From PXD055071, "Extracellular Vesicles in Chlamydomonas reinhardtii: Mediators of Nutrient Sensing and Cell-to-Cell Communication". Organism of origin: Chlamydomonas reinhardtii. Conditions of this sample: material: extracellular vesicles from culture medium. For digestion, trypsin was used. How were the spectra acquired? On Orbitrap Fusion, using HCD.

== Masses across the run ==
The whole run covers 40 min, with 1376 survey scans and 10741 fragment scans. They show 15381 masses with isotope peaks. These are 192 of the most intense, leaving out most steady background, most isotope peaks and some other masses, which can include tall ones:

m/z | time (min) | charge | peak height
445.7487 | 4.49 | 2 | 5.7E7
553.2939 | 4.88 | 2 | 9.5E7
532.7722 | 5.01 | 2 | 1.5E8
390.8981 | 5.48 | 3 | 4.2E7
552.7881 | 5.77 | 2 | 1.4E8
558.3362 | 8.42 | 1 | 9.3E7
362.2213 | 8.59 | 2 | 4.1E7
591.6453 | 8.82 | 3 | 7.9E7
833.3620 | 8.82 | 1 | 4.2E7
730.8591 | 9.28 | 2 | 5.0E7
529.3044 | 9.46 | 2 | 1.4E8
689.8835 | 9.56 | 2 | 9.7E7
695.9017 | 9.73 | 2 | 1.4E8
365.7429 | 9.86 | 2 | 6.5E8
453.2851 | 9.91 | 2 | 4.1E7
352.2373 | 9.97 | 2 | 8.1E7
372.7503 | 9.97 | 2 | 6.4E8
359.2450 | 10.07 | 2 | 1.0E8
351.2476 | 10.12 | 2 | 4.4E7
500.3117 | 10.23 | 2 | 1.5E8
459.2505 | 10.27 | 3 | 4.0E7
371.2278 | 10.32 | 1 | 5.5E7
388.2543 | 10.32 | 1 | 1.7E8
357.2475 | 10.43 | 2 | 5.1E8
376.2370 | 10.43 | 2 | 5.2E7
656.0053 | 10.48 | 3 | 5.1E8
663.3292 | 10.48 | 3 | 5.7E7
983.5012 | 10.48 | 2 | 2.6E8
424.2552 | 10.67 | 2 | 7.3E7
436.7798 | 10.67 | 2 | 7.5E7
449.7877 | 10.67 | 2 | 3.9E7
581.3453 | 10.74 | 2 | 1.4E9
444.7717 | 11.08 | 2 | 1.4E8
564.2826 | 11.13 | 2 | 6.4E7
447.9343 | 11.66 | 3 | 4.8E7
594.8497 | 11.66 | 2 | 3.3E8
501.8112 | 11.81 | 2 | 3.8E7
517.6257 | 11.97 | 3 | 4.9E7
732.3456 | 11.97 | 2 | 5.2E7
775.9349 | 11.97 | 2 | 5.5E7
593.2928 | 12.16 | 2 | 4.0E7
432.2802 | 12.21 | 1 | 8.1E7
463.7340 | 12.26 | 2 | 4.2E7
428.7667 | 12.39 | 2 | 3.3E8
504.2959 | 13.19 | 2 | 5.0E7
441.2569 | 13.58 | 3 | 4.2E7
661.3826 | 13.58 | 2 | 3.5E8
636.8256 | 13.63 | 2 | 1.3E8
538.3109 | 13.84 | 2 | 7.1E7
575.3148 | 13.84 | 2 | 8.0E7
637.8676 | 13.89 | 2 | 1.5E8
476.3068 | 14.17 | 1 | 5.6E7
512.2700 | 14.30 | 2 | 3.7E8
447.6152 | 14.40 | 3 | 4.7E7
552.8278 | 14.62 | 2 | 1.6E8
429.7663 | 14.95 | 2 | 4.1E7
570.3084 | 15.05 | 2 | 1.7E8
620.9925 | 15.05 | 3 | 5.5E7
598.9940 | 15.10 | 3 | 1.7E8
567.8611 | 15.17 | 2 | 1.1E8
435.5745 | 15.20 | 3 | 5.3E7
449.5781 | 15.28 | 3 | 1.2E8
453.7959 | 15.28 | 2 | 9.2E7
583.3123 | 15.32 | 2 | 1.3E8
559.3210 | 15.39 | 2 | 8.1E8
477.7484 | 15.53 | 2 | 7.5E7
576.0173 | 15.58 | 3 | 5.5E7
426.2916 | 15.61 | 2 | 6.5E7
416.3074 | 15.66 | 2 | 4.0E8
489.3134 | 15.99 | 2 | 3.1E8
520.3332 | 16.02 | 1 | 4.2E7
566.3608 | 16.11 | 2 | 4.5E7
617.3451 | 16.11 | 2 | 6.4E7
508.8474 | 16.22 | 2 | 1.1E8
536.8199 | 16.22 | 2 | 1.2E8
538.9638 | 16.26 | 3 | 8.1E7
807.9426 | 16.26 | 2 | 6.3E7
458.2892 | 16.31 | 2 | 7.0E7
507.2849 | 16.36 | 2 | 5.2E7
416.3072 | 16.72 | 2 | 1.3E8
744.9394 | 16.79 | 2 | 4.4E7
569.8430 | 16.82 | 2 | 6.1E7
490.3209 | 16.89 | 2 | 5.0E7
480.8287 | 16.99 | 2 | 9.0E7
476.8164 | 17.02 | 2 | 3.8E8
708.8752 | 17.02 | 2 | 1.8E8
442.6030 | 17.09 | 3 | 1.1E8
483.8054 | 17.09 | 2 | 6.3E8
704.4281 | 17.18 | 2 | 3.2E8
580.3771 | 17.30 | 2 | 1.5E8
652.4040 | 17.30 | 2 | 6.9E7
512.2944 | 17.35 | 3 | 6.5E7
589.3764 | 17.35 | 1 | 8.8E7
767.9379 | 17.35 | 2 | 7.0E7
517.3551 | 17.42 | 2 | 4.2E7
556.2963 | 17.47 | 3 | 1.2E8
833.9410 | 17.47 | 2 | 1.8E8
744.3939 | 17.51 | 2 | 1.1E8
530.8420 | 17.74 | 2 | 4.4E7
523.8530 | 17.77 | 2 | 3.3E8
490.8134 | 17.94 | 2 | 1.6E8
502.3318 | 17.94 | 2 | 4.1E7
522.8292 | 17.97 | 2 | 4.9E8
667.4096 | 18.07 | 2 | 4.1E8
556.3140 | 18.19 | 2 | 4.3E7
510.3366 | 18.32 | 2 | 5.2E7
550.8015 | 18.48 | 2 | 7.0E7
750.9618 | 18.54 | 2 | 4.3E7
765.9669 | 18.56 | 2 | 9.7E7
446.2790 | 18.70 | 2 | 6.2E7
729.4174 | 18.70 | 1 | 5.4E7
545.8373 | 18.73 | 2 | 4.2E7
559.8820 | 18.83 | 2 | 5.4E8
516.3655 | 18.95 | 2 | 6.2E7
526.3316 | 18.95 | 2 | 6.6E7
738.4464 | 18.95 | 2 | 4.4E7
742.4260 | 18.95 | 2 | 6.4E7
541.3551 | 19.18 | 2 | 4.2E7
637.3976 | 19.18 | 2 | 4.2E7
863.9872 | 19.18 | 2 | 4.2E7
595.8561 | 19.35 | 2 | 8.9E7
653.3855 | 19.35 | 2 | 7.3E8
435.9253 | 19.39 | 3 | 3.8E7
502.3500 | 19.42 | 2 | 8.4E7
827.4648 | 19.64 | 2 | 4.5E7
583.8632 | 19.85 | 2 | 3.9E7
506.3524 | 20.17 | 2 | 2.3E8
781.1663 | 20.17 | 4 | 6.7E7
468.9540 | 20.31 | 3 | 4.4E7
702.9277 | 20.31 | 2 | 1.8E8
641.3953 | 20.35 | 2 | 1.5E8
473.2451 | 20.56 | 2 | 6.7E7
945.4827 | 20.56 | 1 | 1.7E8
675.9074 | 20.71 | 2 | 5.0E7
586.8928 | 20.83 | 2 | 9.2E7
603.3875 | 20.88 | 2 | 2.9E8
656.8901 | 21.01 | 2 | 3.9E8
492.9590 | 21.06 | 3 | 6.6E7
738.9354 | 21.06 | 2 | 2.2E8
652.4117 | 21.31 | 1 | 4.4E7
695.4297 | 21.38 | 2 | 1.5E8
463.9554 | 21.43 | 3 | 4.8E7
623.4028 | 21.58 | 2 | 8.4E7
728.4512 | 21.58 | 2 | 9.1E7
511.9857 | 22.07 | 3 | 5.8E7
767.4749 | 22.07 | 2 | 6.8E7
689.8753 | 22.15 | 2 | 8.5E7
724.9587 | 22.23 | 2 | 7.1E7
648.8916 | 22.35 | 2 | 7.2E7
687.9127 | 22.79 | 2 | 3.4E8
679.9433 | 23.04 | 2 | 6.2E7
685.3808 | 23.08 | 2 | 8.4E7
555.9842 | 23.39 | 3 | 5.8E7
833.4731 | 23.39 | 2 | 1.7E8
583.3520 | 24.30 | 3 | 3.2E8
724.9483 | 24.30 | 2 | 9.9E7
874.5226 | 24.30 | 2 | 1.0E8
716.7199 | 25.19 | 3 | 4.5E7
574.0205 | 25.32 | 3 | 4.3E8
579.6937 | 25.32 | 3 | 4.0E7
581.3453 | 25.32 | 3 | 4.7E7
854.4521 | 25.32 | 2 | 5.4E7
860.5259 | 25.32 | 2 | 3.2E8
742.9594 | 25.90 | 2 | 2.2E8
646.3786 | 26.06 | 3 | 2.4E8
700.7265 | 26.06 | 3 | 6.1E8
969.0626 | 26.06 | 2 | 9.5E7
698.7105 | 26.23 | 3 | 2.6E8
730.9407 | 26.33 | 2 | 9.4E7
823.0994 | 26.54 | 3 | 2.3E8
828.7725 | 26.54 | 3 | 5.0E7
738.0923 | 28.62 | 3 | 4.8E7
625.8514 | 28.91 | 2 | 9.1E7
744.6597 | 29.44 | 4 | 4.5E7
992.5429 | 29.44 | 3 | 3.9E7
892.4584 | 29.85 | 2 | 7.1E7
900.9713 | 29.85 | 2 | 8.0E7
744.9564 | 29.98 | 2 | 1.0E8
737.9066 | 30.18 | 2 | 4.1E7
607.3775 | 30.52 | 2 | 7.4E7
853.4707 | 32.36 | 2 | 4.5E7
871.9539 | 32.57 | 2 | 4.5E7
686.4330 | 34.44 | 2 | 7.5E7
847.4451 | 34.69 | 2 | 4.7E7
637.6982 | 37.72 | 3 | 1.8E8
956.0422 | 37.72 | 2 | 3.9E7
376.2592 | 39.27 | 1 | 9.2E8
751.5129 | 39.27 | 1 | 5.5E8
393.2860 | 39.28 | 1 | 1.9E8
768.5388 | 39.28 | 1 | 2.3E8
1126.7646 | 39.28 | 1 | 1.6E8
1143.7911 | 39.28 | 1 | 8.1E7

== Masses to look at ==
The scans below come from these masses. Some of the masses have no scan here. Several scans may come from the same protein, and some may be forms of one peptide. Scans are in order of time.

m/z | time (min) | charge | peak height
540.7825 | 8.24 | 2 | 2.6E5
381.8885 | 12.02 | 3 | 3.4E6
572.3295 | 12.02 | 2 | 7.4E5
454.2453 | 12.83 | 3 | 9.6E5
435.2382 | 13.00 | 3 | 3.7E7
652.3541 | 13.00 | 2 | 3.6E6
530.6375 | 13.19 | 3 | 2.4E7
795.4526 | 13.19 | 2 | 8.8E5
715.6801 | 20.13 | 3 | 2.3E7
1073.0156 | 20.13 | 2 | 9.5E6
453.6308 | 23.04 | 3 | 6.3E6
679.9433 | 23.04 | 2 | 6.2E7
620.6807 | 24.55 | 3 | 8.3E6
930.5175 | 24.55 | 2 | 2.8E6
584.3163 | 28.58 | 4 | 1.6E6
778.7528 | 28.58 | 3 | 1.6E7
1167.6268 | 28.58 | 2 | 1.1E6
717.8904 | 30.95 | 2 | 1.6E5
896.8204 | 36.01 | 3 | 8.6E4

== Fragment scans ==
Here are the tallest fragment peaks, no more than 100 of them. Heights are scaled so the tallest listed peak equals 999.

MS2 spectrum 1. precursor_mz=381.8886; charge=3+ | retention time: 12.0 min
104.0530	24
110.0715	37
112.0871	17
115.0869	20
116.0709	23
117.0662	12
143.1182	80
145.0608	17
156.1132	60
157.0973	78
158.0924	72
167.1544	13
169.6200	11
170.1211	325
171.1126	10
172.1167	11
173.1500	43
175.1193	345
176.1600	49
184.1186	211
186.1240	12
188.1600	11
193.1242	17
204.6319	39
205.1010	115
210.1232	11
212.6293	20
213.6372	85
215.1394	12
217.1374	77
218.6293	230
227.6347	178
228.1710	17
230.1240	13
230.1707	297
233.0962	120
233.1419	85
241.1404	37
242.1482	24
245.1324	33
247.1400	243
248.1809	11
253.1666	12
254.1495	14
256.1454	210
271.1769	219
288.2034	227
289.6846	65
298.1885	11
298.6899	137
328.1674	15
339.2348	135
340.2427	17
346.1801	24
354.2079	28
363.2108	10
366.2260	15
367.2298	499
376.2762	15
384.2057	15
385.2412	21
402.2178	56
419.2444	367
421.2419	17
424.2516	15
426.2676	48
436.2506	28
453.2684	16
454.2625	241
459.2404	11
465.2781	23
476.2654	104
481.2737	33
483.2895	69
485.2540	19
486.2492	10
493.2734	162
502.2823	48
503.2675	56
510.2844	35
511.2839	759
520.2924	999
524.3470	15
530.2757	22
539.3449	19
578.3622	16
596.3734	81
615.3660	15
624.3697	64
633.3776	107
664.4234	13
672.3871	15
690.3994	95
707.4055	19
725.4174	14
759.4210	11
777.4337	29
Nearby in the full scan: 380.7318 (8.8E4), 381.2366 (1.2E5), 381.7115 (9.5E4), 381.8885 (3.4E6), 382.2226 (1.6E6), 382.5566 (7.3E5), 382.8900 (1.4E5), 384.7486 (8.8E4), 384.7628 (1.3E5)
Fragment ions:
ion	m/z
y1 +R	175.1193
y2 +L	288.2034
y3 +M	419.2444
y3²⁺	210.1232
y4 +T	520.2924
y5 +I	633.3776
y6 +G	690.3994
y7 +S	777.4337
b1 +[TMT6plex]-H	367.2298
b1²⁺	184.1186
b2 +S	454.2625
b2²⁺	227.6347
b3 +G	511.2839
b3²⁺	256.1454
b4 +I	624.3697
b5 +T	725.4174
b5²⁺	363.2108
y1-NH3	158.0924
y2-NH3	271.1769
y3-NH3	402.2178
y4-H2O	502.2823
y4-NH3	503.2675
y5-H2O	615.3660
y6-H2O	672.3871
y7-H2O	759.4210
b2-H2O	436.2506
b2-H2O²⁺	218.6293
b3-H2O	493.2734
b3-H2O²⁺	247.1400
b5-H2O	707.4055
b5-H2O²⁺	354.2079
b7-H2O²⁺	476.2654
a1	339.2348
a2	426.2676
a3	483.2895
a4	596.3734
internal-SG-CO	117.0662
internal-GI-CO	143.1182
internal-SG	145.0608
internal-GI	171.1126
internal-TM-CO	205.1010
internal-IT	215.1394
internal-ML-CO	217.1374
internal-TM	233.0962
internal-ML	245.1324
internal-ITM-H2O	328.1674
internal-ITM	346.1801
M immonium	104.0530
H immonium	110.0715
R-NH3 immonium	112.0871
whole tag	230.1707
Assignment: [TMT6plex]-HSGITMLR (firm)
From: Fibrocystin-L (CHLRE_07g340450v5, A0A2K3DKH4)

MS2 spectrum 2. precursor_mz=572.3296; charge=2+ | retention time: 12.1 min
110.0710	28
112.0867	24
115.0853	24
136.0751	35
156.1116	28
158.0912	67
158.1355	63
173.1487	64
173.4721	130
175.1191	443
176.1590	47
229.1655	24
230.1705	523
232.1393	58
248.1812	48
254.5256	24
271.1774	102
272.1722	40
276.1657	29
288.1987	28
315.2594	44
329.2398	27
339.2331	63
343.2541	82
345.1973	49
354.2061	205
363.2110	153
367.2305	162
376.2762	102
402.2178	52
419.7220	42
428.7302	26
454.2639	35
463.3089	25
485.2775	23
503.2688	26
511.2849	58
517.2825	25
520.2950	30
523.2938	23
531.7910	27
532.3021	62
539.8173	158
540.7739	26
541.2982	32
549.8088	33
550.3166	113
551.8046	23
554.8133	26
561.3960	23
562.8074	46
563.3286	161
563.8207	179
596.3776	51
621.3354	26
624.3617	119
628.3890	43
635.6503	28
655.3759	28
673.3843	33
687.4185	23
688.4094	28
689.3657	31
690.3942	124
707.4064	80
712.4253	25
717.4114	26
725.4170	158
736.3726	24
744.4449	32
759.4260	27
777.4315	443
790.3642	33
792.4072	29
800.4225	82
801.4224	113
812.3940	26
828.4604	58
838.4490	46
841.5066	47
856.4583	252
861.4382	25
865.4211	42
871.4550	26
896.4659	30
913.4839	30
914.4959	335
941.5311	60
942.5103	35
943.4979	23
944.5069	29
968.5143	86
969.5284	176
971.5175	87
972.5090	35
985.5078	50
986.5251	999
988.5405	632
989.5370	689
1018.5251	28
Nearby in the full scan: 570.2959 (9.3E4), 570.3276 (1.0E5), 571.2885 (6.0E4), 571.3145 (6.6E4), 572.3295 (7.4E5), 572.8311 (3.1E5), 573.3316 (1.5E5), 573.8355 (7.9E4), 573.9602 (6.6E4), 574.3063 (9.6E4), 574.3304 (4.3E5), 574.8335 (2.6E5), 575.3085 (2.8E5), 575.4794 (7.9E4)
Same neutral mass as scan 1, at another charge and at about the same time. Shared peaks include that scan's b4, b5, b5²⁺, y1, y2, y4, y6 and y7.
Fragment ions:
ion	m/z
y1 +R	175.1191
y2 +L	288.1987
y4 +TM	520.2950
y6 +GI	690.3942
y7 +S	777.4315
b1 +[TMT6plex]-H	367.2305
b2 +S	454.2639
b3 +G	511.2849
b4 +I	624.3617
b5 +T	725.4170
b5²⁺	363.2110
b6 +M	856.4583
b6²⁺	428.7302
b7 +L	969.5284
b7²⁺	485.2775
y1-NH3	158.0912
y2-NH3	271.1774
y3-NH3	402.2178
y4-NH3	503.2688
y7-H2O	759.4260
b5-H2O	707.4064
b5-H2O²⁺	354.2061
b6-H2O	838.4490
b6-H2O²⁺	419.7220
a1	339.2331
a4	596.3776
a6	828.4604
precursor-H2O²⁺	563.3286
precursor-NH3²⁺	563.8207
H immonium	110.0710
R-NH3 immonium	112.0867
whole tag	230.1705
Assignment: [TMT6plex]-HSGITMLR (firm)
From: Fibrocystin-L (CHLRE_07g340450v5, A0A2K3DKH4)

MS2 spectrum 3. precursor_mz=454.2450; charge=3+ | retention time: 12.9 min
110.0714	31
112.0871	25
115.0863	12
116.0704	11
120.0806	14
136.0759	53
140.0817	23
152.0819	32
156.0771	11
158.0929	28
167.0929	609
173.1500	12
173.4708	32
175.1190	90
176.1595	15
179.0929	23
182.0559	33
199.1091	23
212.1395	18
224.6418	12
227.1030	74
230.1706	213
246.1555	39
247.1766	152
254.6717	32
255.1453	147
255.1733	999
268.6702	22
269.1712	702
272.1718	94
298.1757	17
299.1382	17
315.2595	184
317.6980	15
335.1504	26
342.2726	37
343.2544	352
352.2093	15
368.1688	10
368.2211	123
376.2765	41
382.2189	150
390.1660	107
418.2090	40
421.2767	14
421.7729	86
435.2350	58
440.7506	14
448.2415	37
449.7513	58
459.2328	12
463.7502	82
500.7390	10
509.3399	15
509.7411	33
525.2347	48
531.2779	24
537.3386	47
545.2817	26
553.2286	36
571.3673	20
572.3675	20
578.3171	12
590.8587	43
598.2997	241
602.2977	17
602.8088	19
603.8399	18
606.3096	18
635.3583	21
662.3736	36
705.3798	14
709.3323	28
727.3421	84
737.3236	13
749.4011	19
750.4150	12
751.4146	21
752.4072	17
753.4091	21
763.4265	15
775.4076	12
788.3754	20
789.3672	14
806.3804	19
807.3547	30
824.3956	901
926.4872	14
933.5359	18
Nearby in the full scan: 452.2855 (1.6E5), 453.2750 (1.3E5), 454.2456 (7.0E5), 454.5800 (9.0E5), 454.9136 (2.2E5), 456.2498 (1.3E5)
Fragment ions:
ion	m/z
y1 +R	175.1190
y2 +P	272.1718
y3 +Y	435.2350
y4 +Y	598.2997
y5 +E	727.3421
y6 +P	824.3956
y7²⁺ +H[Carbamidomethyl]	509.7411
b1 +[TMT6plex]-I	343.2544
b2 +H[Carbamidomethyl]	537.3386
b2²⁺	269.1712
b3²⁺ +P	317.6980
b4 +E	763.4265
b4²⁺	382.2189
b5 +Y	926.4872
b5²⁺	463.7502
b6²⁺ +Y	545.2817
y1-NH3	158.0929
y2-NH3	255.1453
y3-NH3	418.2090
y5-H2O	709.3323
y6-H2O	806.3804
y7-H2O²⁺	500.7390
a1	315.2595
a2	509.3399
precursor-H2O³⁺	448.2415
internal-PE-CO	199.1091
internal-PE	227.1030
internal-PEY	390.1660
internal-PEYY	553.2286
H immonium	110.0714
R-NH3 immonium	112.0871
Y immonium	136.0759
whole tag	230.1706
Assignment: [TMT6plex]-IH[Carbamidomethyl]PEYYPR (good)
From: Fibrocystin-L (CHLRE_07g340450v5, A0A2K3DKH4)

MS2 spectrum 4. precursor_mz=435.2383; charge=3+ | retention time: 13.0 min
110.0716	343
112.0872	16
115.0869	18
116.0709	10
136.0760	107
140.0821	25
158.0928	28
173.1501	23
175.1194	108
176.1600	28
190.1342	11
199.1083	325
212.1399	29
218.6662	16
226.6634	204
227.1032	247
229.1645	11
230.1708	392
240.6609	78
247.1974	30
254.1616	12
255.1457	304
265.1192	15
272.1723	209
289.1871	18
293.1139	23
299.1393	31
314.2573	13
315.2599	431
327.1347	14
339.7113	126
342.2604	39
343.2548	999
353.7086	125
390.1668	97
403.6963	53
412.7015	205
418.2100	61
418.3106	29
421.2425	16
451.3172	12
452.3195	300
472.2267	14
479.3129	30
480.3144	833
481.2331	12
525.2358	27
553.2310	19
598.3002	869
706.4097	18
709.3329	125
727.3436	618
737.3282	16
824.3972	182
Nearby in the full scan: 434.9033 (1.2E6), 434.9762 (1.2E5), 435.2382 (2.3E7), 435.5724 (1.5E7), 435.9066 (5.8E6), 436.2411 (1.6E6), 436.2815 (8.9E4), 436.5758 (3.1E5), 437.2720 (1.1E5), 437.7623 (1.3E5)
Against scan 3, the neutral mass is about 57.02 Da lighter. Recurring here: scan 3's b1, y1, y2, y4, y5 and y6. Shifted by that mass, divided by the ion's charge: scan 3's b2 to 480.3144, b2²⁺ to 240.6609, b3²⁺ to 289.1871, b4 to 706.4097, b4²⁺ to 353.7086.
Fragment ions:
ion	m/z
y1 +R	175.1194
y2 +P	272.1723
y4 +YY	598.3002
y5 +E	727.3436
y6 +P	824.3972
y6²⁺	412.7015
y7²⁺ +H	481.2331
b1 +[TMT6plex]-I	343.2548
b2 +H	480.3144
b2²⁺	240.6609
b3²⁺ +P	289.1871
b4 +E	706.4097
b4²⁺	353.7086
y1-NH3	158.0928
y2-H2O	254.1616
y2-NH3	255.1457
y3-NH3	418.2100
y5-H2O	709.3329
y6-H2O²⁺	403.6963
y7-H2O²⁺	472.2267
a1	315.2599
a2	452.3195
internal-PE-CO	199.1083
internal-PE	227.1032
internal-EY-CO	265.1192
internal-EY	293.1139
internal-YY-CO	299.1393
internal-YY	327.1347
internal-PEY	390.1668
internal-PEYY	553.2310
H immonium	110.0716
R-NH3 immonium	112.0872
Y immonium	136.0760
whole tag	230.1708
Assignment: [TMT6plex]-IHPEYYPR (firm)
From: Fibrocystin-L (CHLRE_07g340450v5, A0A2K3DKH4)

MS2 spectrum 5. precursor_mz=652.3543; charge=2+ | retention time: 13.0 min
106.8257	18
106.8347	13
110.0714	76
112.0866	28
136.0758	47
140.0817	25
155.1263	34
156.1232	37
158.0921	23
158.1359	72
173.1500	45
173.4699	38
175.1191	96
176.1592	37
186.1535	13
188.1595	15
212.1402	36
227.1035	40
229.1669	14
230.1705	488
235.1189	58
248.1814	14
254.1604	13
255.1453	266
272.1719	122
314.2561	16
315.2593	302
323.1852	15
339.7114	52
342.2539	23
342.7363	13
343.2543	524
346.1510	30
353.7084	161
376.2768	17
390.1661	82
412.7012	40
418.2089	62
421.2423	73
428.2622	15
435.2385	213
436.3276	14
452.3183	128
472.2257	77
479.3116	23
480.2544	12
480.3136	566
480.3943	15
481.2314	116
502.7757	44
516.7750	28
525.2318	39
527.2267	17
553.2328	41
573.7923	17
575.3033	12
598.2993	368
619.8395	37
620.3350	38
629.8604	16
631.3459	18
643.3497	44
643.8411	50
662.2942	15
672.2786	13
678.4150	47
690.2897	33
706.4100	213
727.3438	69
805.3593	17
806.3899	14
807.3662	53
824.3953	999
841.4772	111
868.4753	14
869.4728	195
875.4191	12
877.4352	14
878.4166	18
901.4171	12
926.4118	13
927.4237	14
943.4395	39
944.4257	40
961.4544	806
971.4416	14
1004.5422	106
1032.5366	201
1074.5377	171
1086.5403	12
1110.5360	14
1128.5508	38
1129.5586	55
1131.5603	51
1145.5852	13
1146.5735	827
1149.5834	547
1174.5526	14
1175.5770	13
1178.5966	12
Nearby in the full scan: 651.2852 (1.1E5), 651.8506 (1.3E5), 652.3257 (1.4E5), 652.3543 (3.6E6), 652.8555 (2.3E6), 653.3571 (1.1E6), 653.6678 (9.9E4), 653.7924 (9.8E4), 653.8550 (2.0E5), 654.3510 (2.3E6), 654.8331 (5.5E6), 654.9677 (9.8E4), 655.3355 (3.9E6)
Same neutral mass as scan 4, in a different charge state and at about the same time. Recurring here: that scan's b4²⁺, y1, y2, y4, y5, y6, y6²⁺ and y7²⁺.
Fragment ions:
ion	m/z
y1 +R	175.1191
y2 +P	272.1719
y3 +Y	435.2385
y4 +Y	598.2993
y5 +E	727.3438
y6 +P	824.3953
y6²⁺	412.7012
y7 +H	961.4544
y7²⁺	481.2314
b1 +[TMT6plex]-I	343.2543
b2 +H	480.3136
b4 +PE	706.4100
b4²⁺	353.7084
b5 +Y	869.4728
b6 +Y	1032.5366
b6²⁺	516.7750
y1-NH3	158.0921
y2-H2O	254.1604
y2-NH3	255.1453
y3-NH3	418.2089
y6-H2O	806.3899
y6-NH3	807.3662
y7-H2O	943.4395
y7-NH3	944.4257
y7-H2O²⁺	472.2257
a1	315.2593
a2	452.3183
a4	678.4150
a5	841.4772
a6	1004.5422
precursor-H2O²⁺	643.3497
precursor-NH3²⁺	643.8411
internal-PE	227.1035
internal-HP	235.1189
internal-PEY	390.1661
internal-HPEY	527.2267
internal-PEYY	553.2328
H immonium	110.0714
R-NH3 immonium	112.0866
Y immonium	136.0758
whole tag	230.1705
Assignment: [TMT6plex]-IHPEYYPR (firm)
From: Fibrocystin-L (CHLRE_07g340450v5, A0A2K3DKH4)

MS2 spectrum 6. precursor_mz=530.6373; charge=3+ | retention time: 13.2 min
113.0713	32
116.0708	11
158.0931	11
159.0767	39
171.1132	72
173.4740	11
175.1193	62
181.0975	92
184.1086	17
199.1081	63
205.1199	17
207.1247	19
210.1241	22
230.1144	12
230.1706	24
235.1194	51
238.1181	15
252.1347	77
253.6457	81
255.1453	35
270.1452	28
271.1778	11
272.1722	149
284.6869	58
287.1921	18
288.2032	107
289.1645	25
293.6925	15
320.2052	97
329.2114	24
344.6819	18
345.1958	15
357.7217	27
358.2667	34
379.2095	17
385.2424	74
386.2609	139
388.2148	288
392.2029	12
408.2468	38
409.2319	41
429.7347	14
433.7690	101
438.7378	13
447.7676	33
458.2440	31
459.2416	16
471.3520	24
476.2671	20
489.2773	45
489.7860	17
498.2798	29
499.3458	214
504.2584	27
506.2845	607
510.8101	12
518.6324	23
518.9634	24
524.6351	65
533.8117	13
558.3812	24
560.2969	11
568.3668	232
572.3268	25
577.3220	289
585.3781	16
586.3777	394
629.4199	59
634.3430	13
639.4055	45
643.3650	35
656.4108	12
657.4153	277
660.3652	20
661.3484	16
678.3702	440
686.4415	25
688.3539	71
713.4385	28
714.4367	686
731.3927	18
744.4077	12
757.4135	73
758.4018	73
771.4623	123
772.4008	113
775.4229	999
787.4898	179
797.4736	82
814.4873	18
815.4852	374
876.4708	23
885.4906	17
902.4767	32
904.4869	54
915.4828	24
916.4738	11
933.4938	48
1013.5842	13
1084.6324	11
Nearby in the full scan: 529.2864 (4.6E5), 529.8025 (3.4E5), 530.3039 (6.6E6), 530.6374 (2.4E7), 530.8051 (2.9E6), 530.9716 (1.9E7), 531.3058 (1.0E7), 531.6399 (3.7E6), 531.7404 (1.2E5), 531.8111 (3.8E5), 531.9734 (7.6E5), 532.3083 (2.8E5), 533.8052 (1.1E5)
Fragment ions:
ion	m/z
y1 +R	175.1193
y2 +P	272.1722
y3 +H	409.2319
y3²⁺	205.1199
y4 +P	506.2845
y4²⁺	253.6457
y5 +A	577.3220
y5²⁺	289.1645
y6 +T	678.3702
y7 +P	775.4229
y7²⁺	388.2148
y8 +T	876.4708
y8²⁺	438.7378
y9 +G	933.4938
b1 +[TMT6plex]-G	287.1921
b2 +V	386.2609
b3 +L	499.3458
b4 +S	586.3777
b5 +A	657.4153
b6 +G	714.4367
b7 +T	815.4852
b9 +PT	1013.5842
b10 +A	1084.6324
y1-NH3	158.0931
y2-NH3	255.1453
y3-NH3	392.2029
y5-NH3	560.2969
y6-H2O	660.3652
y6-NH3	661.3484
y7-H2O	757.4135
y7-NH3	758.4018
y7-H2O²⁺	379.2095
y8-H2O²⁺	429.7347
y9-H2O	915.4828
y9-NH3	916.4738
y9-H2O²⁺	458.2440
b4-H2O	568.3668
b5-H2O	639.4055
b7-H2O	797.4736
a2	358.2667
a3	471.3520
a4	558.3812
a5	629.4199
a6	686.4415
a7	787.4898
precursor-H2O³⁺	524.6351
internal-SA	159.0767
internal-TP-CO	171.1132
internal-TP-H2O	181.0975
internal-TP	199.1081
internal-PH-CO	207.1247
internal-AGT	230.1144
internal-PH	235.1194
internal-PTA-H2O	252.1347
internal-PTA	270.1452
internal-PTAPH	504.2584
whole tag	230.1706
Assignment: [TMT6plex]-GVLSAGTPTAPHPR (firm)
From: Fibrocystin-L (CHLRE_07g340450v5, A0A2K3DKH4)

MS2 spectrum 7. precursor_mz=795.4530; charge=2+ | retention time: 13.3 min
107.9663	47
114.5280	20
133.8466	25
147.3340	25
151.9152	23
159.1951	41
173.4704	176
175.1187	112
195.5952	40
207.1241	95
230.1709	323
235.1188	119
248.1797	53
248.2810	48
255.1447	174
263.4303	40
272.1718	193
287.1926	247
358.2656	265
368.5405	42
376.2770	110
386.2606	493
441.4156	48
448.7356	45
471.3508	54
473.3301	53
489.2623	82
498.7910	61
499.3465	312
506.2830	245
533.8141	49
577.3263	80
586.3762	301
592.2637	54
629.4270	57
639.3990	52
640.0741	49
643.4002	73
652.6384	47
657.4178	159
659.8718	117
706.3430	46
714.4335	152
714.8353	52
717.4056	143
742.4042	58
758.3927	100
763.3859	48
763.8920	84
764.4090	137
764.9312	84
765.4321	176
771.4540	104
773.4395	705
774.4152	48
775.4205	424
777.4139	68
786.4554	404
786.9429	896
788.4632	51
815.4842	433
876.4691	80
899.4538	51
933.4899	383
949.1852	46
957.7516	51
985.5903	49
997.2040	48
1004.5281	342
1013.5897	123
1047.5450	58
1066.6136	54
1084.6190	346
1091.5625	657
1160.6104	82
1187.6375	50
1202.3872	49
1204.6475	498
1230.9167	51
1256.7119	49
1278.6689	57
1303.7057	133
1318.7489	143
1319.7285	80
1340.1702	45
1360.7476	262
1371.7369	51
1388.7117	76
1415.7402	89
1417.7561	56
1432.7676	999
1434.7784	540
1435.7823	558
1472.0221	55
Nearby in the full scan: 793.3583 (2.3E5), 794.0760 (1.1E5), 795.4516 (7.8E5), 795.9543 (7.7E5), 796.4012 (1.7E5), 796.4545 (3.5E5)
The same neutral mass as scan 6, in a different charge state and at about the same time. The peaks in common include that scan's b10, y1, y2, y4, y5, y7, y8 and y9.
Fragment ions:
ion	m/z
y1 +R	175.1187
y2 +P	272.1718
y4 +PH	506.2830
y5 +A	577.3263
y7 +PT	775.4205
y8 +T	876.4691
y9 +G	933.4899
y10 +A	1004.5281
y11 +S	1091.5625
y12 +L	1204.6475
y13 +V	1303.7057
b1 +[TMT6plex]-G	287.1926
b2 +V	386.2606
b3 +L	499.3465
b4 +S	586.3762
b5 +A	657.4178
b6 +G	714.4335
b7 +T	815.4842
b9 +PT	1013.5897
b10 +A	1084.6190
b12 +PH	1318.7489
b12²⁺	659.8718
y2-NH3	255.1447
y4-NH3	489.2623
y7-NH3	758.3927
b5-H2O	639.3990
b10-H2O	1066.6136
a2	358.2656
a3	471.3508
a9	985.5903
precursor-H2O²⁺	786.4554
precursor-NH3²⁺	786.9429
internal-PH-CO	207.1241
internal-PH	235.1188
whole tag	230.1709
Assignment: [TMT6plex]-GVLSAGTPTAPHPR (firm)
From: Fibrocystin-L (CHLRE_07g340450v5, A0A2K3DKH4)

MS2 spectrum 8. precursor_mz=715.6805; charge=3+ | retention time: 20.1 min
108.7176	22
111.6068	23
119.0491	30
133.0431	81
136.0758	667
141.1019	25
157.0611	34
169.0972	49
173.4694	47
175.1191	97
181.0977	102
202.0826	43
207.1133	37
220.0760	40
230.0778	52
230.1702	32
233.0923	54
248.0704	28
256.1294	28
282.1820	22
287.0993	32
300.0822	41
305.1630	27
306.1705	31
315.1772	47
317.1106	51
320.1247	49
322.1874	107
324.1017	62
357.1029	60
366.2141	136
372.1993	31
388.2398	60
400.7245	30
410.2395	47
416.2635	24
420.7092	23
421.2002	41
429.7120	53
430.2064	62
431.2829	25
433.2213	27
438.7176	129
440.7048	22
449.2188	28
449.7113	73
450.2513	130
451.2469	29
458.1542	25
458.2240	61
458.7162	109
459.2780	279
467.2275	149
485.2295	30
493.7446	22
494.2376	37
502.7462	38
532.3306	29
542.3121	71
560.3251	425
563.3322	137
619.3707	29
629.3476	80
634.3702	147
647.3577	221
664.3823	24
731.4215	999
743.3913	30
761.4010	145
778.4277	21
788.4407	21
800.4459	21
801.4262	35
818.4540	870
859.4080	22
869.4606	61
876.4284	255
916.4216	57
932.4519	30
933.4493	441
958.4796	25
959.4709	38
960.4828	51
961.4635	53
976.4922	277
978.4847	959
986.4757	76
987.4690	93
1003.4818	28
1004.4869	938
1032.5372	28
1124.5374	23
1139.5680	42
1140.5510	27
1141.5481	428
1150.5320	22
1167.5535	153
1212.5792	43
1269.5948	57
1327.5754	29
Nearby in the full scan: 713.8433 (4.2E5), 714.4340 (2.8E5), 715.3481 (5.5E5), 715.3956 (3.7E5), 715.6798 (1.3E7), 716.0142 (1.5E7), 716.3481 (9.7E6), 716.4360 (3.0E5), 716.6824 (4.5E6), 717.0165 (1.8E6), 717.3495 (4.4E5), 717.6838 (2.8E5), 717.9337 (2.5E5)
Fragment ions:
ion	m/z
y1 +R	175.1191
y2 +F	322.1874
y3 +Q	450.2513
y4 +L	563.3322
y5 +A	634.3702
y6 +P	731.4215
y6²⁺	366.2141
y7 +S	818.4540
y8 +C[Carbamidomethyl]	978.4847
y9 +Y	1141.5481
y10 +A	1212.5792
b2 +[TMT6plex]-GT	388.2398
b3 +A	459.2780
b4 +T	560.3251
b5 +S	647.3577
b6 +N	761.4010
b7 +D	876.4284
b8 +G	933.4493
b9 +A	1004.4869
b10 +Y	1167.5535
b11 +C[Carbamidomethyl]	1327.5754
y2-NH3	305.1630
y3-NH3	433.2213
y7-H2O	800.4459
y7-NH3	801.4262
y7-H2O²⁺	400.7245
y8-H2O	960.4828
y8-NH3	961.4635
b4-H2O	542.3121
b5-H2O	629.3476
b6-H2O	743.3913
b7-NH3	859.4080
b8-NH3	916.4216
b9-H2O	986.4757
b9-NH3	987.4690
b10-NH3	1150.5320
a3	431.2829
a4	532.3306
a9	976.4922
internal-PA-CO	141.1019
internal-PA	169.0972
internal-SN	202.0826
internal-C[Carbamidomethyl]S-CO	220.0760
internal-ND	230.0778
internal-C[Carbamidomethyl]S	248.0704
internal-SPA	256.1294
internal-PAL	282.1820
internal-NDG	287.0993
internal-SND	317.1106
internal-YC[Carbamidomethyl]	324.1017
internal-PALQ	410.2395
C(cam) immonium	133.0431
Y immonium	136.0758
whole tag	230.1702
Assignment: [TMT6plex]-GTATSNDGAYC[Carbamidomethyl]SPALQFR (firm)
From: Fibrocystin-L (CHLRE_07g340450v5, A0A2K3DKH4)

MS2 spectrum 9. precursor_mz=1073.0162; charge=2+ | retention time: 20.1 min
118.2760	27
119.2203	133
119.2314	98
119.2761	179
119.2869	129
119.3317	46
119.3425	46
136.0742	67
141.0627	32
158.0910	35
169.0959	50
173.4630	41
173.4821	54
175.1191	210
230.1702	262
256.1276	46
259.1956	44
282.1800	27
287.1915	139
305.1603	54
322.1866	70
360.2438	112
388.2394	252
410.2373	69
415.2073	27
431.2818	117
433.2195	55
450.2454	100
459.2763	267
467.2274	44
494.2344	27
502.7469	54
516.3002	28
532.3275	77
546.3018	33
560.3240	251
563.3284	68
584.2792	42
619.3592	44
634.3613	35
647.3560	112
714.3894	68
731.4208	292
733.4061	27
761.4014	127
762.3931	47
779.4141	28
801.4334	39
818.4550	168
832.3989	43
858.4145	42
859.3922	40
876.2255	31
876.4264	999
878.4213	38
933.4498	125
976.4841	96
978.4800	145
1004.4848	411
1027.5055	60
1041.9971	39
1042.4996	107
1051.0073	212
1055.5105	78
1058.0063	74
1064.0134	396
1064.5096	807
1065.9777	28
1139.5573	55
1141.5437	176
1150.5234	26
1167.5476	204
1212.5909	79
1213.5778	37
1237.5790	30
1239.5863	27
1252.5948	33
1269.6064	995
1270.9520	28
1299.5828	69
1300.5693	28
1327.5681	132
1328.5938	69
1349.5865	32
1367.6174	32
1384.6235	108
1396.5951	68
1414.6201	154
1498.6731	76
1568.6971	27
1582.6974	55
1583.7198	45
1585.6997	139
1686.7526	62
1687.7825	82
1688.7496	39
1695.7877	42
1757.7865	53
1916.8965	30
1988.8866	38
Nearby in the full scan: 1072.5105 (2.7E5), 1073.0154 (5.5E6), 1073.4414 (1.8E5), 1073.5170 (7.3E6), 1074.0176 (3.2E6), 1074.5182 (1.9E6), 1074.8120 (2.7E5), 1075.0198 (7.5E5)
Same neutral mass as scan 8, in a different charge state and at about the same time. Recurring here: scan 8's y3, y4, y5, y6, y7, y8, y9 and y10.
Fragment ions:
ion	m/z
y1 +R	175.1191
y2 +F	322.1866
y3 +Q	450.2454
y4 +L	563.3284
y5 +A	634.3613
y6 +P	731.4208
y7 +S	818.4550
y8 +C[Carbamidomethyl]	978.4800
y9 +Y	1141.5437
y10 +A	1212.5909
y11 +G	1269.6064
y12 +D	1384.6235
y13 +N	1498.6731
y14 +S	1585.6997
y15 +T	1686.7526
y16 +A	1757.7865
b1 +[TMT6plex]-G	287.1915
b2 +T	388.2394
b3 +A	459.2763
b4 +T	560.3240
b5 +S	647.3560
b6 +N	761.4014
b7 +D	876.4264
b8 +G	933.4498
b9 +A	1004.4848
b10 +Y	1167.5476
b11 +C[Carbamidomethyl]	1327.5681
b12 +S	1414.6201
b14 +PA	1582.6974
b15 +L	1695.7877
y1-NH3	158.0910
y2-NH3	305.1603
y3-NH3	433.2195
y4-NH3	546.3018
y6-NH3	714.3894
y7-NH3	801.4334
y12-NH3	1367.6174
y14-NH3	1568.6971
b7-H2O	858.4145
b7-NH3	859.3922
b10-NH3	1150.5234
b12-H2O	1396.5951
a1	259.1956
a2	360.2438
a3	431.2818
a4	532.3275
a5	619.3592
a6	733.4061
a9	976.4841
a10	1139.5573
a11	1299.5828
precursor-H2O²⁺	1064.0134
precursor-NH3²⁺	1064.5096
internal-PA	169.0959
internal-SPA	256.1276
internal-PAL	282.1800
internal-PALQ	410.2373
Y immonium	136.0742
whole tag	230.1702
Assignment: [TMT6plex]-GTATSNDGAYC[Carbamidomethyl]SPALQFR (firm)
From: Fibrocystin-L (CHLRE_07g340450v5, A0A2K3DKH4)

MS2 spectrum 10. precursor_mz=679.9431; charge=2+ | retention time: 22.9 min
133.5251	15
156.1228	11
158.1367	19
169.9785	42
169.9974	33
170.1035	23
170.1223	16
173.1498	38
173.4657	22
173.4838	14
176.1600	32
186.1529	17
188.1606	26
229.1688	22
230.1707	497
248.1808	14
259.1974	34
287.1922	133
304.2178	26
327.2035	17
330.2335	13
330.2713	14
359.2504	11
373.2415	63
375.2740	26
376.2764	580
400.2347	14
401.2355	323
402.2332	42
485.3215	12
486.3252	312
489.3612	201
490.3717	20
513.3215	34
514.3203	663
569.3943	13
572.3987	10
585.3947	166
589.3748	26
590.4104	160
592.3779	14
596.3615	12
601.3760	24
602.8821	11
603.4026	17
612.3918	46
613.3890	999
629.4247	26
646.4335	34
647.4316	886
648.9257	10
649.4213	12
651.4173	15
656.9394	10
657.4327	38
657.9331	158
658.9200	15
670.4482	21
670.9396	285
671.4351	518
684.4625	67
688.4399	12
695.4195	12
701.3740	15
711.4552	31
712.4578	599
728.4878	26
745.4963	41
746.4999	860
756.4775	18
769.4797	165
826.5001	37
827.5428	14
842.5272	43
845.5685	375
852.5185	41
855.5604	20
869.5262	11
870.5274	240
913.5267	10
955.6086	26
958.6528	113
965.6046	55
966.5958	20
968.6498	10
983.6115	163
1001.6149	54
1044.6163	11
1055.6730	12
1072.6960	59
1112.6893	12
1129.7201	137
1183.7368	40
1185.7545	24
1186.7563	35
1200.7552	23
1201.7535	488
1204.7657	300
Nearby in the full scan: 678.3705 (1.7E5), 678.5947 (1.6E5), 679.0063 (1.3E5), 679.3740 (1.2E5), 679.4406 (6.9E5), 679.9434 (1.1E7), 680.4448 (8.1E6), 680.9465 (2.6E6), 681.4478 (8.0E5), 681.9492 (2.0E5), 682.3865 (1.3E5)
Fragment ions:
ion	m/z
y1 +K[TMT6plex]	376.2764
y2 +I	489.3612
y3 +T	590.4104
y4 +G	647.4316
y5 +V	746.4999
y6 +V	845.5685
y7 +L	958.6528
y8 +N	1072.6960
b1 +[TMT6plex]-G	287.1922
b2 +N	401.2355
b3 +L	514.3203
b4 +V	613.3890
b5 +V	712.4578
b6 +G	769.4797
b7 +T	870.5274
b8 +I	983.6115
y1-NH3	359.2504
y3-H2O	572.3987
y4-H2O	629.4247
y5-H2O	728.4878
y8-NH3	1055.6730
b4-NH3	596.3615
b7-H2O	852.5185
b8-H2O	965.6046
a1	259.1974
a2	373.2415
a3	486.3252
a4	585.3947
a5	684.4625
a7	842.5272
precursor-H2O²⁺	670.9396
precursor-NH3²⁺	671.4351
internal-NLV	327.2035
whole tag	230.1707
Assignment: [TMT6plex]-GNLVVGTIK[TMT6plex] (firm)
From: Fibrocystin-L (CHLRE_07g340450v5, A0A2K3DKH4)

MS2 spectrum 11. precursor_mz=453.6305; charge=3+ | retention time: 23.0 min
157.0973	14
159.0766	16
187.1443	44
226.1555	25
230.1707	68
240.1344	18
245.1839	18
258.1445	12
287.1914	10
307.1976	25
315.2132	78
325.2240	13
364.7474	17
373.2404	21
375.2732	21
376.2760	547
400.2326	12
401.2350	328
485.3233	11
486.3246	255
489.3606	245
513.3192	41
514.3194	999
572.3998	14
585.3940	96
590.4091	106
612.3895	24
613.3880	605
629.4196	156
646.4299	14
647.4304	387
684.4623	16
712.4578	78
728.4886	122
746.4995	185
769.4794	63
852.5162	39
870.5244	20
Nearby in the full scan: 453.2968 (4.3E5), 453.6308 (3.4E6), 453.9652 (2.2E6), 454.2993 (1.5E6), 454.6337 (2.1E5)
The same neutral mass as scan 10, at another charge and at about the same time. The peaks in common include scan 10's b5, b6, b7, y1, y2, y3, y4 and y5.
Fragment ions:
ion	m/z
y1 +K[TMT6plex]	376.2760
y2 +I	489.3606
y2²⁺	245.1839
y3 +T	590.4091
y4 +G	647.4304
y5 +V	746.4995
b1 +[TMT6plex]-G	287.1914
b2 +N	401.2350
b3 +L	514.3194
b4 +V	613.3880
b5 +V	712.4578
b6 +G	769.4794
b7 +T	870.5244
y3-H2O	572.3998
y4-H2O	629.4196
y4-H2O²⁺	315.2132
y5-H2O	728.4886
y5-H2O²⁺	364.7474
b7-H2O	852.5162
a2	373.2404
a3	486.3246
a4	585.3940
a5	684.4623
internal-VG	157.0973
internal-GT	159.0766
internal-VGT-H2O	240.1344
internal-VGT	258.1445
whole tag	230.1707
Assignment: [TMT6plex]-GNLVVGTIK[TMT6plex] (firm)
From: Fibrocystin-L (CHLRE_07g340450v5, A0A2K3DKH4)

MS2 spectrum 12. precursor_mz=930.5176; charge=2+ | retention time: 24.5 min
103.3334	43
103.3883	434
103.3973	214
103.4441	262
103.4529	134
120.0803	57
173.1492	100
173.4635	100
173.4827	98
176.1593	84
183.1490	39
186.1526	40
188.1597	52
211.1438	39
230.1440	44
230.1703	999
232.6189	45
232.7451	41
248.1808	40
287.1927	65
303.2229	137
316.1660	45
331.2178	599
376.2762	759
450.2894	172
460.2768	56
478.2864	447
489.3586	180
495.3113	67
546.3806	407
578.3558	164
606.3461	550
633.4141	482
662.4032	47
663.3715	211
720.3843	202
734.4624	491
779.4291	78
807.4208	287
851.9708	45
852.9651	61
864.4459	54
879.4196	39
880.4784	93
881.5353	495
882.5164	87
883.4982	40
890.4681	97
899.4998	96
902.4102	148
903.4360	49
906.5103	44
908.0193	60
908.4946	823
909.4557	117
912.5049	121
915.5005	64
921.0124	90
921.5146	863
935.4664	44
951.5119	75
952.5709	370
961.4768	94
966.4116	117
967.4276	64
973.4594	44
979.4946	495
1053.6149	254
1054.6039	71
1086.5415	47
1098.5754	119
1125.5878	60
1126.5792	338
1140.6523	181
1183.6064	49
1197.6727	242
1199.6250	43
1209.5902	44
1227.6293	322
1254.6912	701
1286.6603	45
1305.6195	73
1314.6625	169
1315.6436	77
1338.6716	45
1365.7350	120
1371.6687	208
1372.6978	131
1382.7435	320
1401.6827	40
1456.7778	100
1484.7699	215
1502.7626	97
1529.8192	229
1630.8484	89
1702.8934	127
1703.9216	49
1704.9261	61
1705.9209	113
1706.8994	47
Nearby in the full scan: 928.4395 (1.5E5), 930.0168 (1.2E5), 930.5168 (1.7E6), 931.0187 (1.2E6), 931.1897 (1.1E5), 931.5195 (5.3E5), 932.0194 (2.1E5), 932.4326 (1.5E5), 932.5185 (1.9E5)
Fragment ions:
ion	m/z
y1 +K[TMT6plex]	376.2762
y2 +L	489.3586
y3 +G	546.3806
y4 +S	633.4141
y5 +T	734.4624
y6 +F	881.5353
y7 +A	952.5709
y8 +T	1053.6149
y9 +S	1140.6523
y10 +G	1197.6727
y11 +G	1254.6912
y12 +Q	1382.7435
y13 +F	1529.8192
b1 +[TMT6plex]-T	331.2178
b2 +F	478.2864
b3 +Q	606.3461
b4 +G	663.3715
b5 +G	720.3843
b6 +S	807.4208
b8 +TA	979.4946
b9 +F	1126.5792
b10 +T	1227.6293
b11 +S	1314.6625
b12 +G	1371.6687
b13 +L	1484.7699
y12-NH3	1365.7350
b2-H2O	460.2768
b7-H2O	890.4681
b8-H2O	961.4768
b10-H2O	1209.5902
a1	303.2229
a2	450.2894
a3	578.3558
a6	779.4291
a8	951.5119
a9	1098.5754
a10	1199.6250
a11	1286.6603
precursor-H2O²⁺	921.5146
F immonium	120.0803
whole tag	230.1703
Assignment: [TMT6plex]-TFQGGSTAFTSGLK[TMT6plex] (firm)
From: Fibrocystin-L (CHLRE_07g340450v5, A0A2K3DKH4)

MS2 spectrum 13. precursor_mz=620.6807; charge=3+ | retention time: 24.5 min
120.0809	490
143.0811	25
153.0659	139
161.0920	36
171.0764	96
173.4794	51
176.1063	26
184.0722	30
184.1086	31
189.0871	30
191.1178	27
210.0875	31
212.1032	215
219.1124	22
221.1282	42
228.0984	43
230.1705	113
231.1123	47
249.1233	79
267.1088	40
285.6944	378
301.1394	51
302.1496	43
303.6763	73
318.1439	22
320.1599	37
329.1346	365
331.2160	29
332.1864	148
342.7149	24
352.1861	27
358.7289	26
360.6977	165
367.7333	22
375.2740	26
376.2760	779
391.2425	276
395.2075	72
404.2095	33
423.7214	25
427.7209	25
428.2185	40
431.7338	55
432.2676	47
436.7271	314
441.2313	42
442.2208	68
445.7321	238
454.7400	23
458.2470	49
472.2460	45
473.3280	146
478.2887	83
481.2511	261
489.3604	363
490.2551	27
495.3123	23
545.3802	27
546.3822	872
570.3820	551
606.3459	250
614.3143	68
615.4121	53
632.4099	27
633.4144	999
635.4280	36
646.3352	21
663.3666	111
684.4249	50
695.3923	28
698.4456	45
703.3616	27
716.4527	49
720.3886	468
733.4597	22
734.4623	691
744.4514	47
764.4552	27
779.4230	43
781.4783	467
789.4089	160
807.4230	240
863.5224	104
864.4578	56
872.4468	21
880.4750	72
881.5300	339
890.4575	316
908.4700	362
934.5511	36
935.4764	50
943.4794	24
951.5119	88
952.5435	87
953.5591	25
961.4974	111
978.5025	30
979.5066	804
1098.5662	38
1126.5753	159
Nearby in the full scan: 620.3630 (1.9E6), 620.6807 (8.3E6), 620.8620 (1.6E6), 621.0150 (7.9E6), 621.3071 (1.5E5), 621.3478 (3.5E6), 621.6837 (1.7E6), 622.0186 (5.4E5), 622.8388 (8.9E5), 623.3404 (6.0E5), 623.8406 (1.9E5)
The same neutral mass as scan 12, in a different charge state and at about the same time. Shared peaks include that scan's b8, b9, y1, y2, y3, y4, y5 and y6.
Fragment ions:
ion	m/z
y1 +K[TMT6plex]	376.2760
y2 +L	489.3604
y3 +G	546.3822
y4 +S	633.4144
y5 +T	734.4623
y5²⁺	367.7333
y6 +F	881.5300
b1 +[TMT6plex]-T	331.2160
b2 +F	478.2887
b3 +Q	606.3459
b4 +G	663.3666
b5 +G	720.3886
b6 +S	807.4230
b7 +T	908.4700
b8 +A	979.5066
b9 +F	1126.5753
y5-H2O	716.4527
y5-H2O²⁺	358.7289
y6-H2O	863.5224
y6-H2O²⁺	432.2676
y7-H2O	934.5511
b4-NH3	646.3352
b5-NH3	703.3616
b6-H2O	789.4089
b7-H2O	890.4575
b8-H2O	961.4974
a6	779.4230
a7	880.4750
a8	951.5119
internal-ST-CO	161.0920
internal-ST-H2O	171.0764
internal-ST	189.0871
internal-AF-CO	191.1178
internal-AF	219.1124
internal-FT-CO	221.1282
internal-FT-H2O	231.1123
internal-FT	249.1233
internal-TAF-H2O	302.1496
internal-TAF	320.1599
F immonium	120.0809
whole tag	230.1705
Assignment: [TMT6plex]-TFQGGSTAFTSGLK[TMT6plex] (firm)
From: Fibrocystin-L (CHLRE_07g340450v5, A0A2K3DKH4)

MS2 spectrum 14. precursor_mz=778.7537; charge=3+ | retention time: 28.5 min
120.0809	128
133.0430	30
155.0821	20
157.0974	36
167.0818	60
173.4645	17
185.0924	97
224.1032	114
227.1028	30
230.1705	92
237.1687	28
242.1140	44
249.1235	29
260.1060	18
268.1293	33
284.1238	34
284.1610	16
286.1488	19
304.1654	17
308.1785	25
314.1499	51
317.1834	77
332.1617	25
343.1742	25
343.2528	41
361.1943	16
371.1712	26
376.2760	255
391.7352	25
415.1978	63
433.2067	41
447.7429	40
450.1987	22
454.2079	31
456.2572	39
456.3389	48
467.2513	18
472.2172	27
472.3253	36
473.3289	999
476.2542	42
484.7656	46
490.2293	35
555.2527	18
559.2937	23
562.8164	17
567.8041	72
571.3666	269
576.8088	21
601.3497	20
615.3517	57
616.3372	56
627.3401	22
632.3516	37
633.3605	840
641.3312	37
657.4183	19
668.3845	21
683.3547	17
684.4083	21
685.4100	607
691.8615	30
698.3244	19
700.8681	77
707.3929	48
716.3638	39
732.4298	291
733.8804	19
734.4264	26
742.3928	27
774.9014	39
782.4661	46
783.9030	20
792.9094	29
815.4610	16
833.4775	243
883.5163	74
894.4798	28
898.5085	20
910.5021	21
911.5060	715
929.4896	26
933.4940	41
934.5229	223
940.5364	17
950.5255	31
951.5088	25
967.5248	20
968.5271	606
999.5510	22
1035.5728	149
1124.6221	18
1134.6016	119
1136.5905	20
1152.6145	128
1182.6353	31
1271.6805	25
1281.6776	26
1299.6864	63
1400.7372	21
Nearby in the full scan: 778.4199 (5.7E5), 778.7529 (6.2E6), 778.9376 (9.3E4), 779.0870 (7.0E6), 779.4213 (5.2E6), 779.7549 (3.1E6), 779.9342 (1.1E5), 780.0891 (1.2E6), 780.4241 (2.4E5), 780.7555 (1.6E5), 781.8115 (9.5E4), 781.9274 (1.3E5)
Fragment ions:
ion	m/z
y1 +K[TMT6plex]	376.2760
y2 +P	473.3289
y2²⁺	237.1687
y3 +C[Carbamidomethyl]	633.3605
y3²⁺	317.1834
y4 +V	732.4298
y5 +T	833.4775
y6 +T	934.5229
y7 +T	1035.5728
y8 +F	1182.6353
b1 +[TMT6plex]-L	343.2528
b2 +L	456.3389
b3 +D	571.3666
b4 +N	685.4100
b5 +P	782.4661
b6 +E	911.5060
b7 +G	968.5271
b9 +PS	1152.6145
b10 +F	1299.6864
b11 +T	1400.7372
y3-H2O	615.3517
y3-NH3	616.3372
y5-H2O	815.4610
b4-NH3	668.3845
b6-NH3	894.4798
b7-H2O	950.5255
b7-NH3	951.5088
b9-H2O	1134.6016
b10-H2O	1281.6776
a4	657.4183
a6	883.5163
a7	940.5364
a9	1124.6221
a10	1271.6805
internal-GP	155.0821
internal-PS-CO	157.0974
internal-PS-H2O	167.0818
internal-PS	185.0924
internal-GPS-H2O	224.1032
internal-PE	227.1028
internal-GPS	242.1140
internal-FT	249.1235
internal-VC[Carbamidomethyl]	260.1060
internal-PEG	284.1238
internal-PSF-H2O	314.1499
internal-PSF	332.1617
internal-PSFT	433.2067
F immonium	120.0809
C(cam) immonium	133.0430
whole tag	230.1705
Assignment: [TMT6plex]-LLDNPEGPSFTTTVC[Carbamidomethyl]PK[TMT6plex] (firm)
From: Fibrocystin-L (CHLRE_07g340450v5, A0A2K3DKH4)

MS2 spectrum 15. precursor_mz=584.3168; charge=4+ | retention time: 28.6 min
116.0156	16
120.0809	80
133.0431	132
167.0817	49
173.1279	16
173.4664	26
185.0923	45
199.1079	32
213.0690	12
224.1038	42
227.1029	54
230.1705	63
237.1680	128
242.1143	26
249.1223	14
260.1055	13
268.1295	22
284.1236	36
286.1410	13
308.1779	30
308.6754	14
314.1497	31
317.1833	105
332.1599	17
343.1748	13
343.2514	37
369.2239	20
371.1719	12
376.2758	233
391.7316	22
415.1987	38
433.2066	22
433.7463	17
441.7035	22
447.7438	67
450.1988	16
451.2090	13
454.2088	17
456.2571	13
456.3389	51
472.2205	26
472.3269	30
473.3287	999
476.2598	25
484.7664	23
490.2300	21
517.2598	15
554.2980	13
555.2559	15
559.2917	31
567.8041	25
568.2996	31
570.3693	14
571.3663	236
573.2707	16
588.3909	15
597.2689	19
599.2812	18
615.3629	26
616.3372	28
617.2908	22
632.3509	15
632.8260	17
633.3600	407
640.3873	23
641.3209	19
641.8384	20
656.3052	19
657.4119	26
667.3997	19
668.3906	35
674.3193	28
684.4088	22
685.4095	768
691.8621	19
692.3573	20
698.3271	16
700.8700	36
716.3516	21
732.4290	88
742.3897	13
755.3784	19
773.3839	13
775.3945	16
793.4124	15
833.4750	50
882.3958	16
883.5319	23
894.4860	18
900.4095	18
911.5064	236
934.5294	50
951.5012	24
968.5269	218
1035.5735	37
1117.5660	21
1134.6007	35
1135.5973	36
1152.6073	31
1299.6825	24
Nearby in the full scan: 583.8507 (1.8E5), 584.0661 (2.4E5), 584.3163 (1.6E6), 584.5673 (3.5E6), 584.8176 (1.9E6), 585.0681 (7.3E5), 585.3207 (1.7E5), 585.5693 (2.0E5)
The same neutral mass as scan 14, in a different charge state and at about the same time. Recurring here: scan 14's y2, y2²⁺, y3, y3²⁺, y4, y5, y6 and y7.
Fragment ions:
ion	m/z
y1 +K[TMT6plex]	376.2758
y2 +P	473.3287
y2²⁺	237.1680
y3 +C[Carbamidomethyl]	633.3600
y3²⁺	317.1833
y4 +V	732.4290
y5 +T	833.4750
y6 +T	934.5294
y7 +T	1035.5735
b1 +[TMT6plex]-L	343.2514
b2 +L	456.3389
b3 +D	571.3663
b4 +N	685.4095
b6 +PE	911.5064
b7 +G	968.5269
b9 +PS	1152.6073
b10 +F	1299.6825
y3-NH3	616.3372
b4-H2O	667.3997
b6-NH3	894.4860
b7-NH3	951.5012
b9-H2O	1134.6007
a4	657.4119
internal-PS-H2O	167.0817
internal-PS	185.0923
internal-PE-CO	199.1079
internal-GPS-H2O	224.1038
internal-PE	227.1029
internal-GPS	242.1143
internal-FT	249.1223
internal-VC[Carbamidomethyl]	260.1055
internal-PEG	284.1236
internal-PSF-H2O	314.1497
internal-PSF	332.1599
internal-PSFT	433.2066
F immonium	120.0809
C(cam) immonium	133.0431
whole tag	230.1705
b9-H2O+i	1135.5973
Assignment: [TMT6plex]-LLDNPEGPSFTTTVC[Carbamidomethyl]PK[TMT6plex] (firm)
From: Fibrocystin-L (CHLRE_07g340450v5, A0A2K3DKH4)

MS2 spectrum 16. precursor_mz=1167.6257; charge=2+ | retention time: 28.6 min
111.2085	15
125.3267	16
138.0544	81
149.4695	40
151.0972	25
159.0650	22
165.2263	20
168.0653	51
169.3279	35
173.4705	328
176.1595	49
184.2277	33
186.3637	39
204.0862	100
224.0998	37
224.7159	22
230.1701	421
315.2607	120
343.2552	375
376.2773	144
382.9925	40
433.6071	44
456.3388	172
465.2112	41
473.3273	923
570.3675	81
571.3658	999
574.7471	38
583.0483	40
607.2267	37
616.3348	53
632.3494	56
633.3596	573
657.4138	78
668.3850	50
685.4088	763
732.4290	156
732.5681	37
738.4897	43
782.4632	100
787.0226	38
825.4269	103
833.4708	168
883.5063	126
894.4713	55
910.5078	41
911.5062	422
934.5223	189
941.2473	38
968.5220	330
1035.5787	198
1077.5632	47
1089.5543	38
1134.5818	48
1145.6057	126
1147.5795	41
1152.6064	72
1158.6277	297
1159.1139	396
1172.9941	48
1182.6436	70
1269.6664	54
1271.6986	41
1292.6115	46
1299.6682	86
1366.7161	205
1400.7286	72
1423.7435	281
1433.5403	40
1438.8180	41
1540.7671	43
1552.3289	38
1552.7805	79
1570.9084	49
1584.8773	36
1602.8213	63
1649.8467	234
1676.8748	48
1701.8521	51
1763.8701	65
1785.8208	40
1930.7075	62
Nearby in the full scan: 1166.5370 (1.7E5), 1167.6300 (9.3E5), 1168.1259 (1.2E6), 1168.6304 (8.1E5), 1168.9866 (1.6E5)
Same neutral mass as scan 15, at another charge and at about the same time. The peaks in common include that scan's b10, y1, y2, y3, y4, y5, y6 and y7.
Fragment ions:
ion	m/z
y1 +K[TMT6plex]	376.2773
y2 +P	473.3273
y3 +C[Carbamidomethyl]	633.3596
y4 +V	732.4290
y5 +T	833.4708
y6 +T	934.5223
y7 +T	1035.5787
y8 +F	1182.6436
y9 +S	1269.6664
y10 +P	1366.7161
y11 +G	1423.7435
y12 +E	1552.7805
y13 +P	1649.8467
y13²⁺	825.4269
y14 +N	1763.8701
b1 +[TMT6plex]-L	343.2552
b2 +L	456.3388
b3 +D	571.3658
b4 +N	685.4088
b5 +P	782.4632
b6 +E	911.5062
b7 +G	968.5220
b9 +PS	1152.6064
b10 +F	1299.6682
b11 +T	1400.7286
b13 +TT	1602.8213
y3-NH3	616.3348
b4-NH3	668.3850
b6-NH3	894.4713
b9-H2O	1134.5818
a1	315.2607
a4	657.4138
a6	883.5063
precursor-H2O²⁺	1158.6277
precursor-NH3²⁺	1159.1139
whole tag	230.1701
Assignment: [TMT6plex]-LLDNPEGPSFTTTVC[Carbamidomethyl]PK[TMT6plex] (firm)
From: Fibrocystin-L (CHLRE_07g340450v5, A0A2K3DKH4)

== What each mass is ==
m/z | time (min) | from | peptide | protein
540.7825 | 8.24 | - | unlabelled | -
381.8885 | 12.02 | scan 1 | [TMT6plex]-HSGITMLR | Fibrocystin-L (A0A2K3DKH4)
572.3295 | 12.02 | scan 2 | [TMT6plex]-HSGITMLR | Fibrocystin-L (A0A2K3DKH4)
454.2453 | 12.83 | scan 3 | [TMT6plex]-IH[Carbamidomethyl]PEYYPR | Fibrocystin-L (A0A2K3DKH4)
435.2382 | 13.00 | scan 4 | [TMT6plex]-IHPEYYPR | Fibrocystin-L (A0A2K3DKH4)
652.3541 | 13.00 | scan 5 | [TMT6plex]-IHPEYYPR | Fibrocystin-L (A0A2K3DKH4)
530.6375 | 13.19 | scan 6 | [TMT6plex]-GVLSAGTPTAPHPR | Fibrocystin-L (A0A2K3DKH4)
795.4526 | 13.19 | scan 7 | [TMT6plex]-GVLSAGTPTAPHPR | Fibrocystin-L (A0A2K3DKH4)
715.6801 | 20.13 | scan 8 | [TMT6plex]-GTATSNDGAYC[Carbamidomethyl]SPALQFR | Fibrocystin-L (A0A2K3DKH4)
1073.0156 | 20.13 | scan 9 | [TMT6plex]-GTATSNDGAYC[Carbamidomethyl]SPALQFR | Fibrocystin-L (A0A2K3DKH4)
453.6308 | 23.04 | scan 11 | [TMT6plex]-GNLVVGTIK[TMT6plex] | Fibrocystin-L (A0A2K3DKH4)
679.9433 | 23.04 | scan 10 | [TMT6plex]-GNLVVGTIK[TMT6plex] | Fibrocystin-L (A0A2K3DKH4)
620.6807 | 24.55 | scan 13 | [TMT6plex]-TFQGGSTAFTSGLK[TMT6plex] | Fibrocystin-L (A0A2K3DKH4)
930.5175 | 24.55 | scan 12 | [TMT6plex]-TFQGGSTAFTSGLK[TMT6plex] | Fibrocystin-L (A0A2K3DKH4)
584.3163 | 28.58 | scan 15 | [TMT6plex]-LLDNPEGPSFTTTVC[Carbamidomethyl]PK[TMT6plex] | Fibrocystin-L (A0A2K3DKH4)
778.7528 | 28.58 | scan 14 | [TMT6plex]-LLDNPEGPSFTTTVC[Carbamidomethyl]PK[TMT6plex] | Fibrocystin-L (A0A2K3DKH4)
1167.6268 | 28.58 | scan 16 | [TMT6plex]-LLDNPEGPSFTTTVC[Carbamidomethyl]PK[TMT6plex] | Fibrocystin-L (A0A2K3DKH4)
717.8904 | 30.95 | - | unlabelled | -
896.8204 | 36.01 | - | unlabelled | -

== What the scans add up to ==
- Scans 1, 2, 3, 4, 5, 6, 7, 8, 9, 10, 11, 12, 13, 14, 15 and 16: 7 peptides of Fibrocystin-L (CHLRE_07g340450v5, A0A2K3DKH4). These scans cover residues 2691-2707, 2729-2736, 2903-2916, 2985-3002, 3251-3264, 3540-3548 and 3665-3672 of its 4952 residues.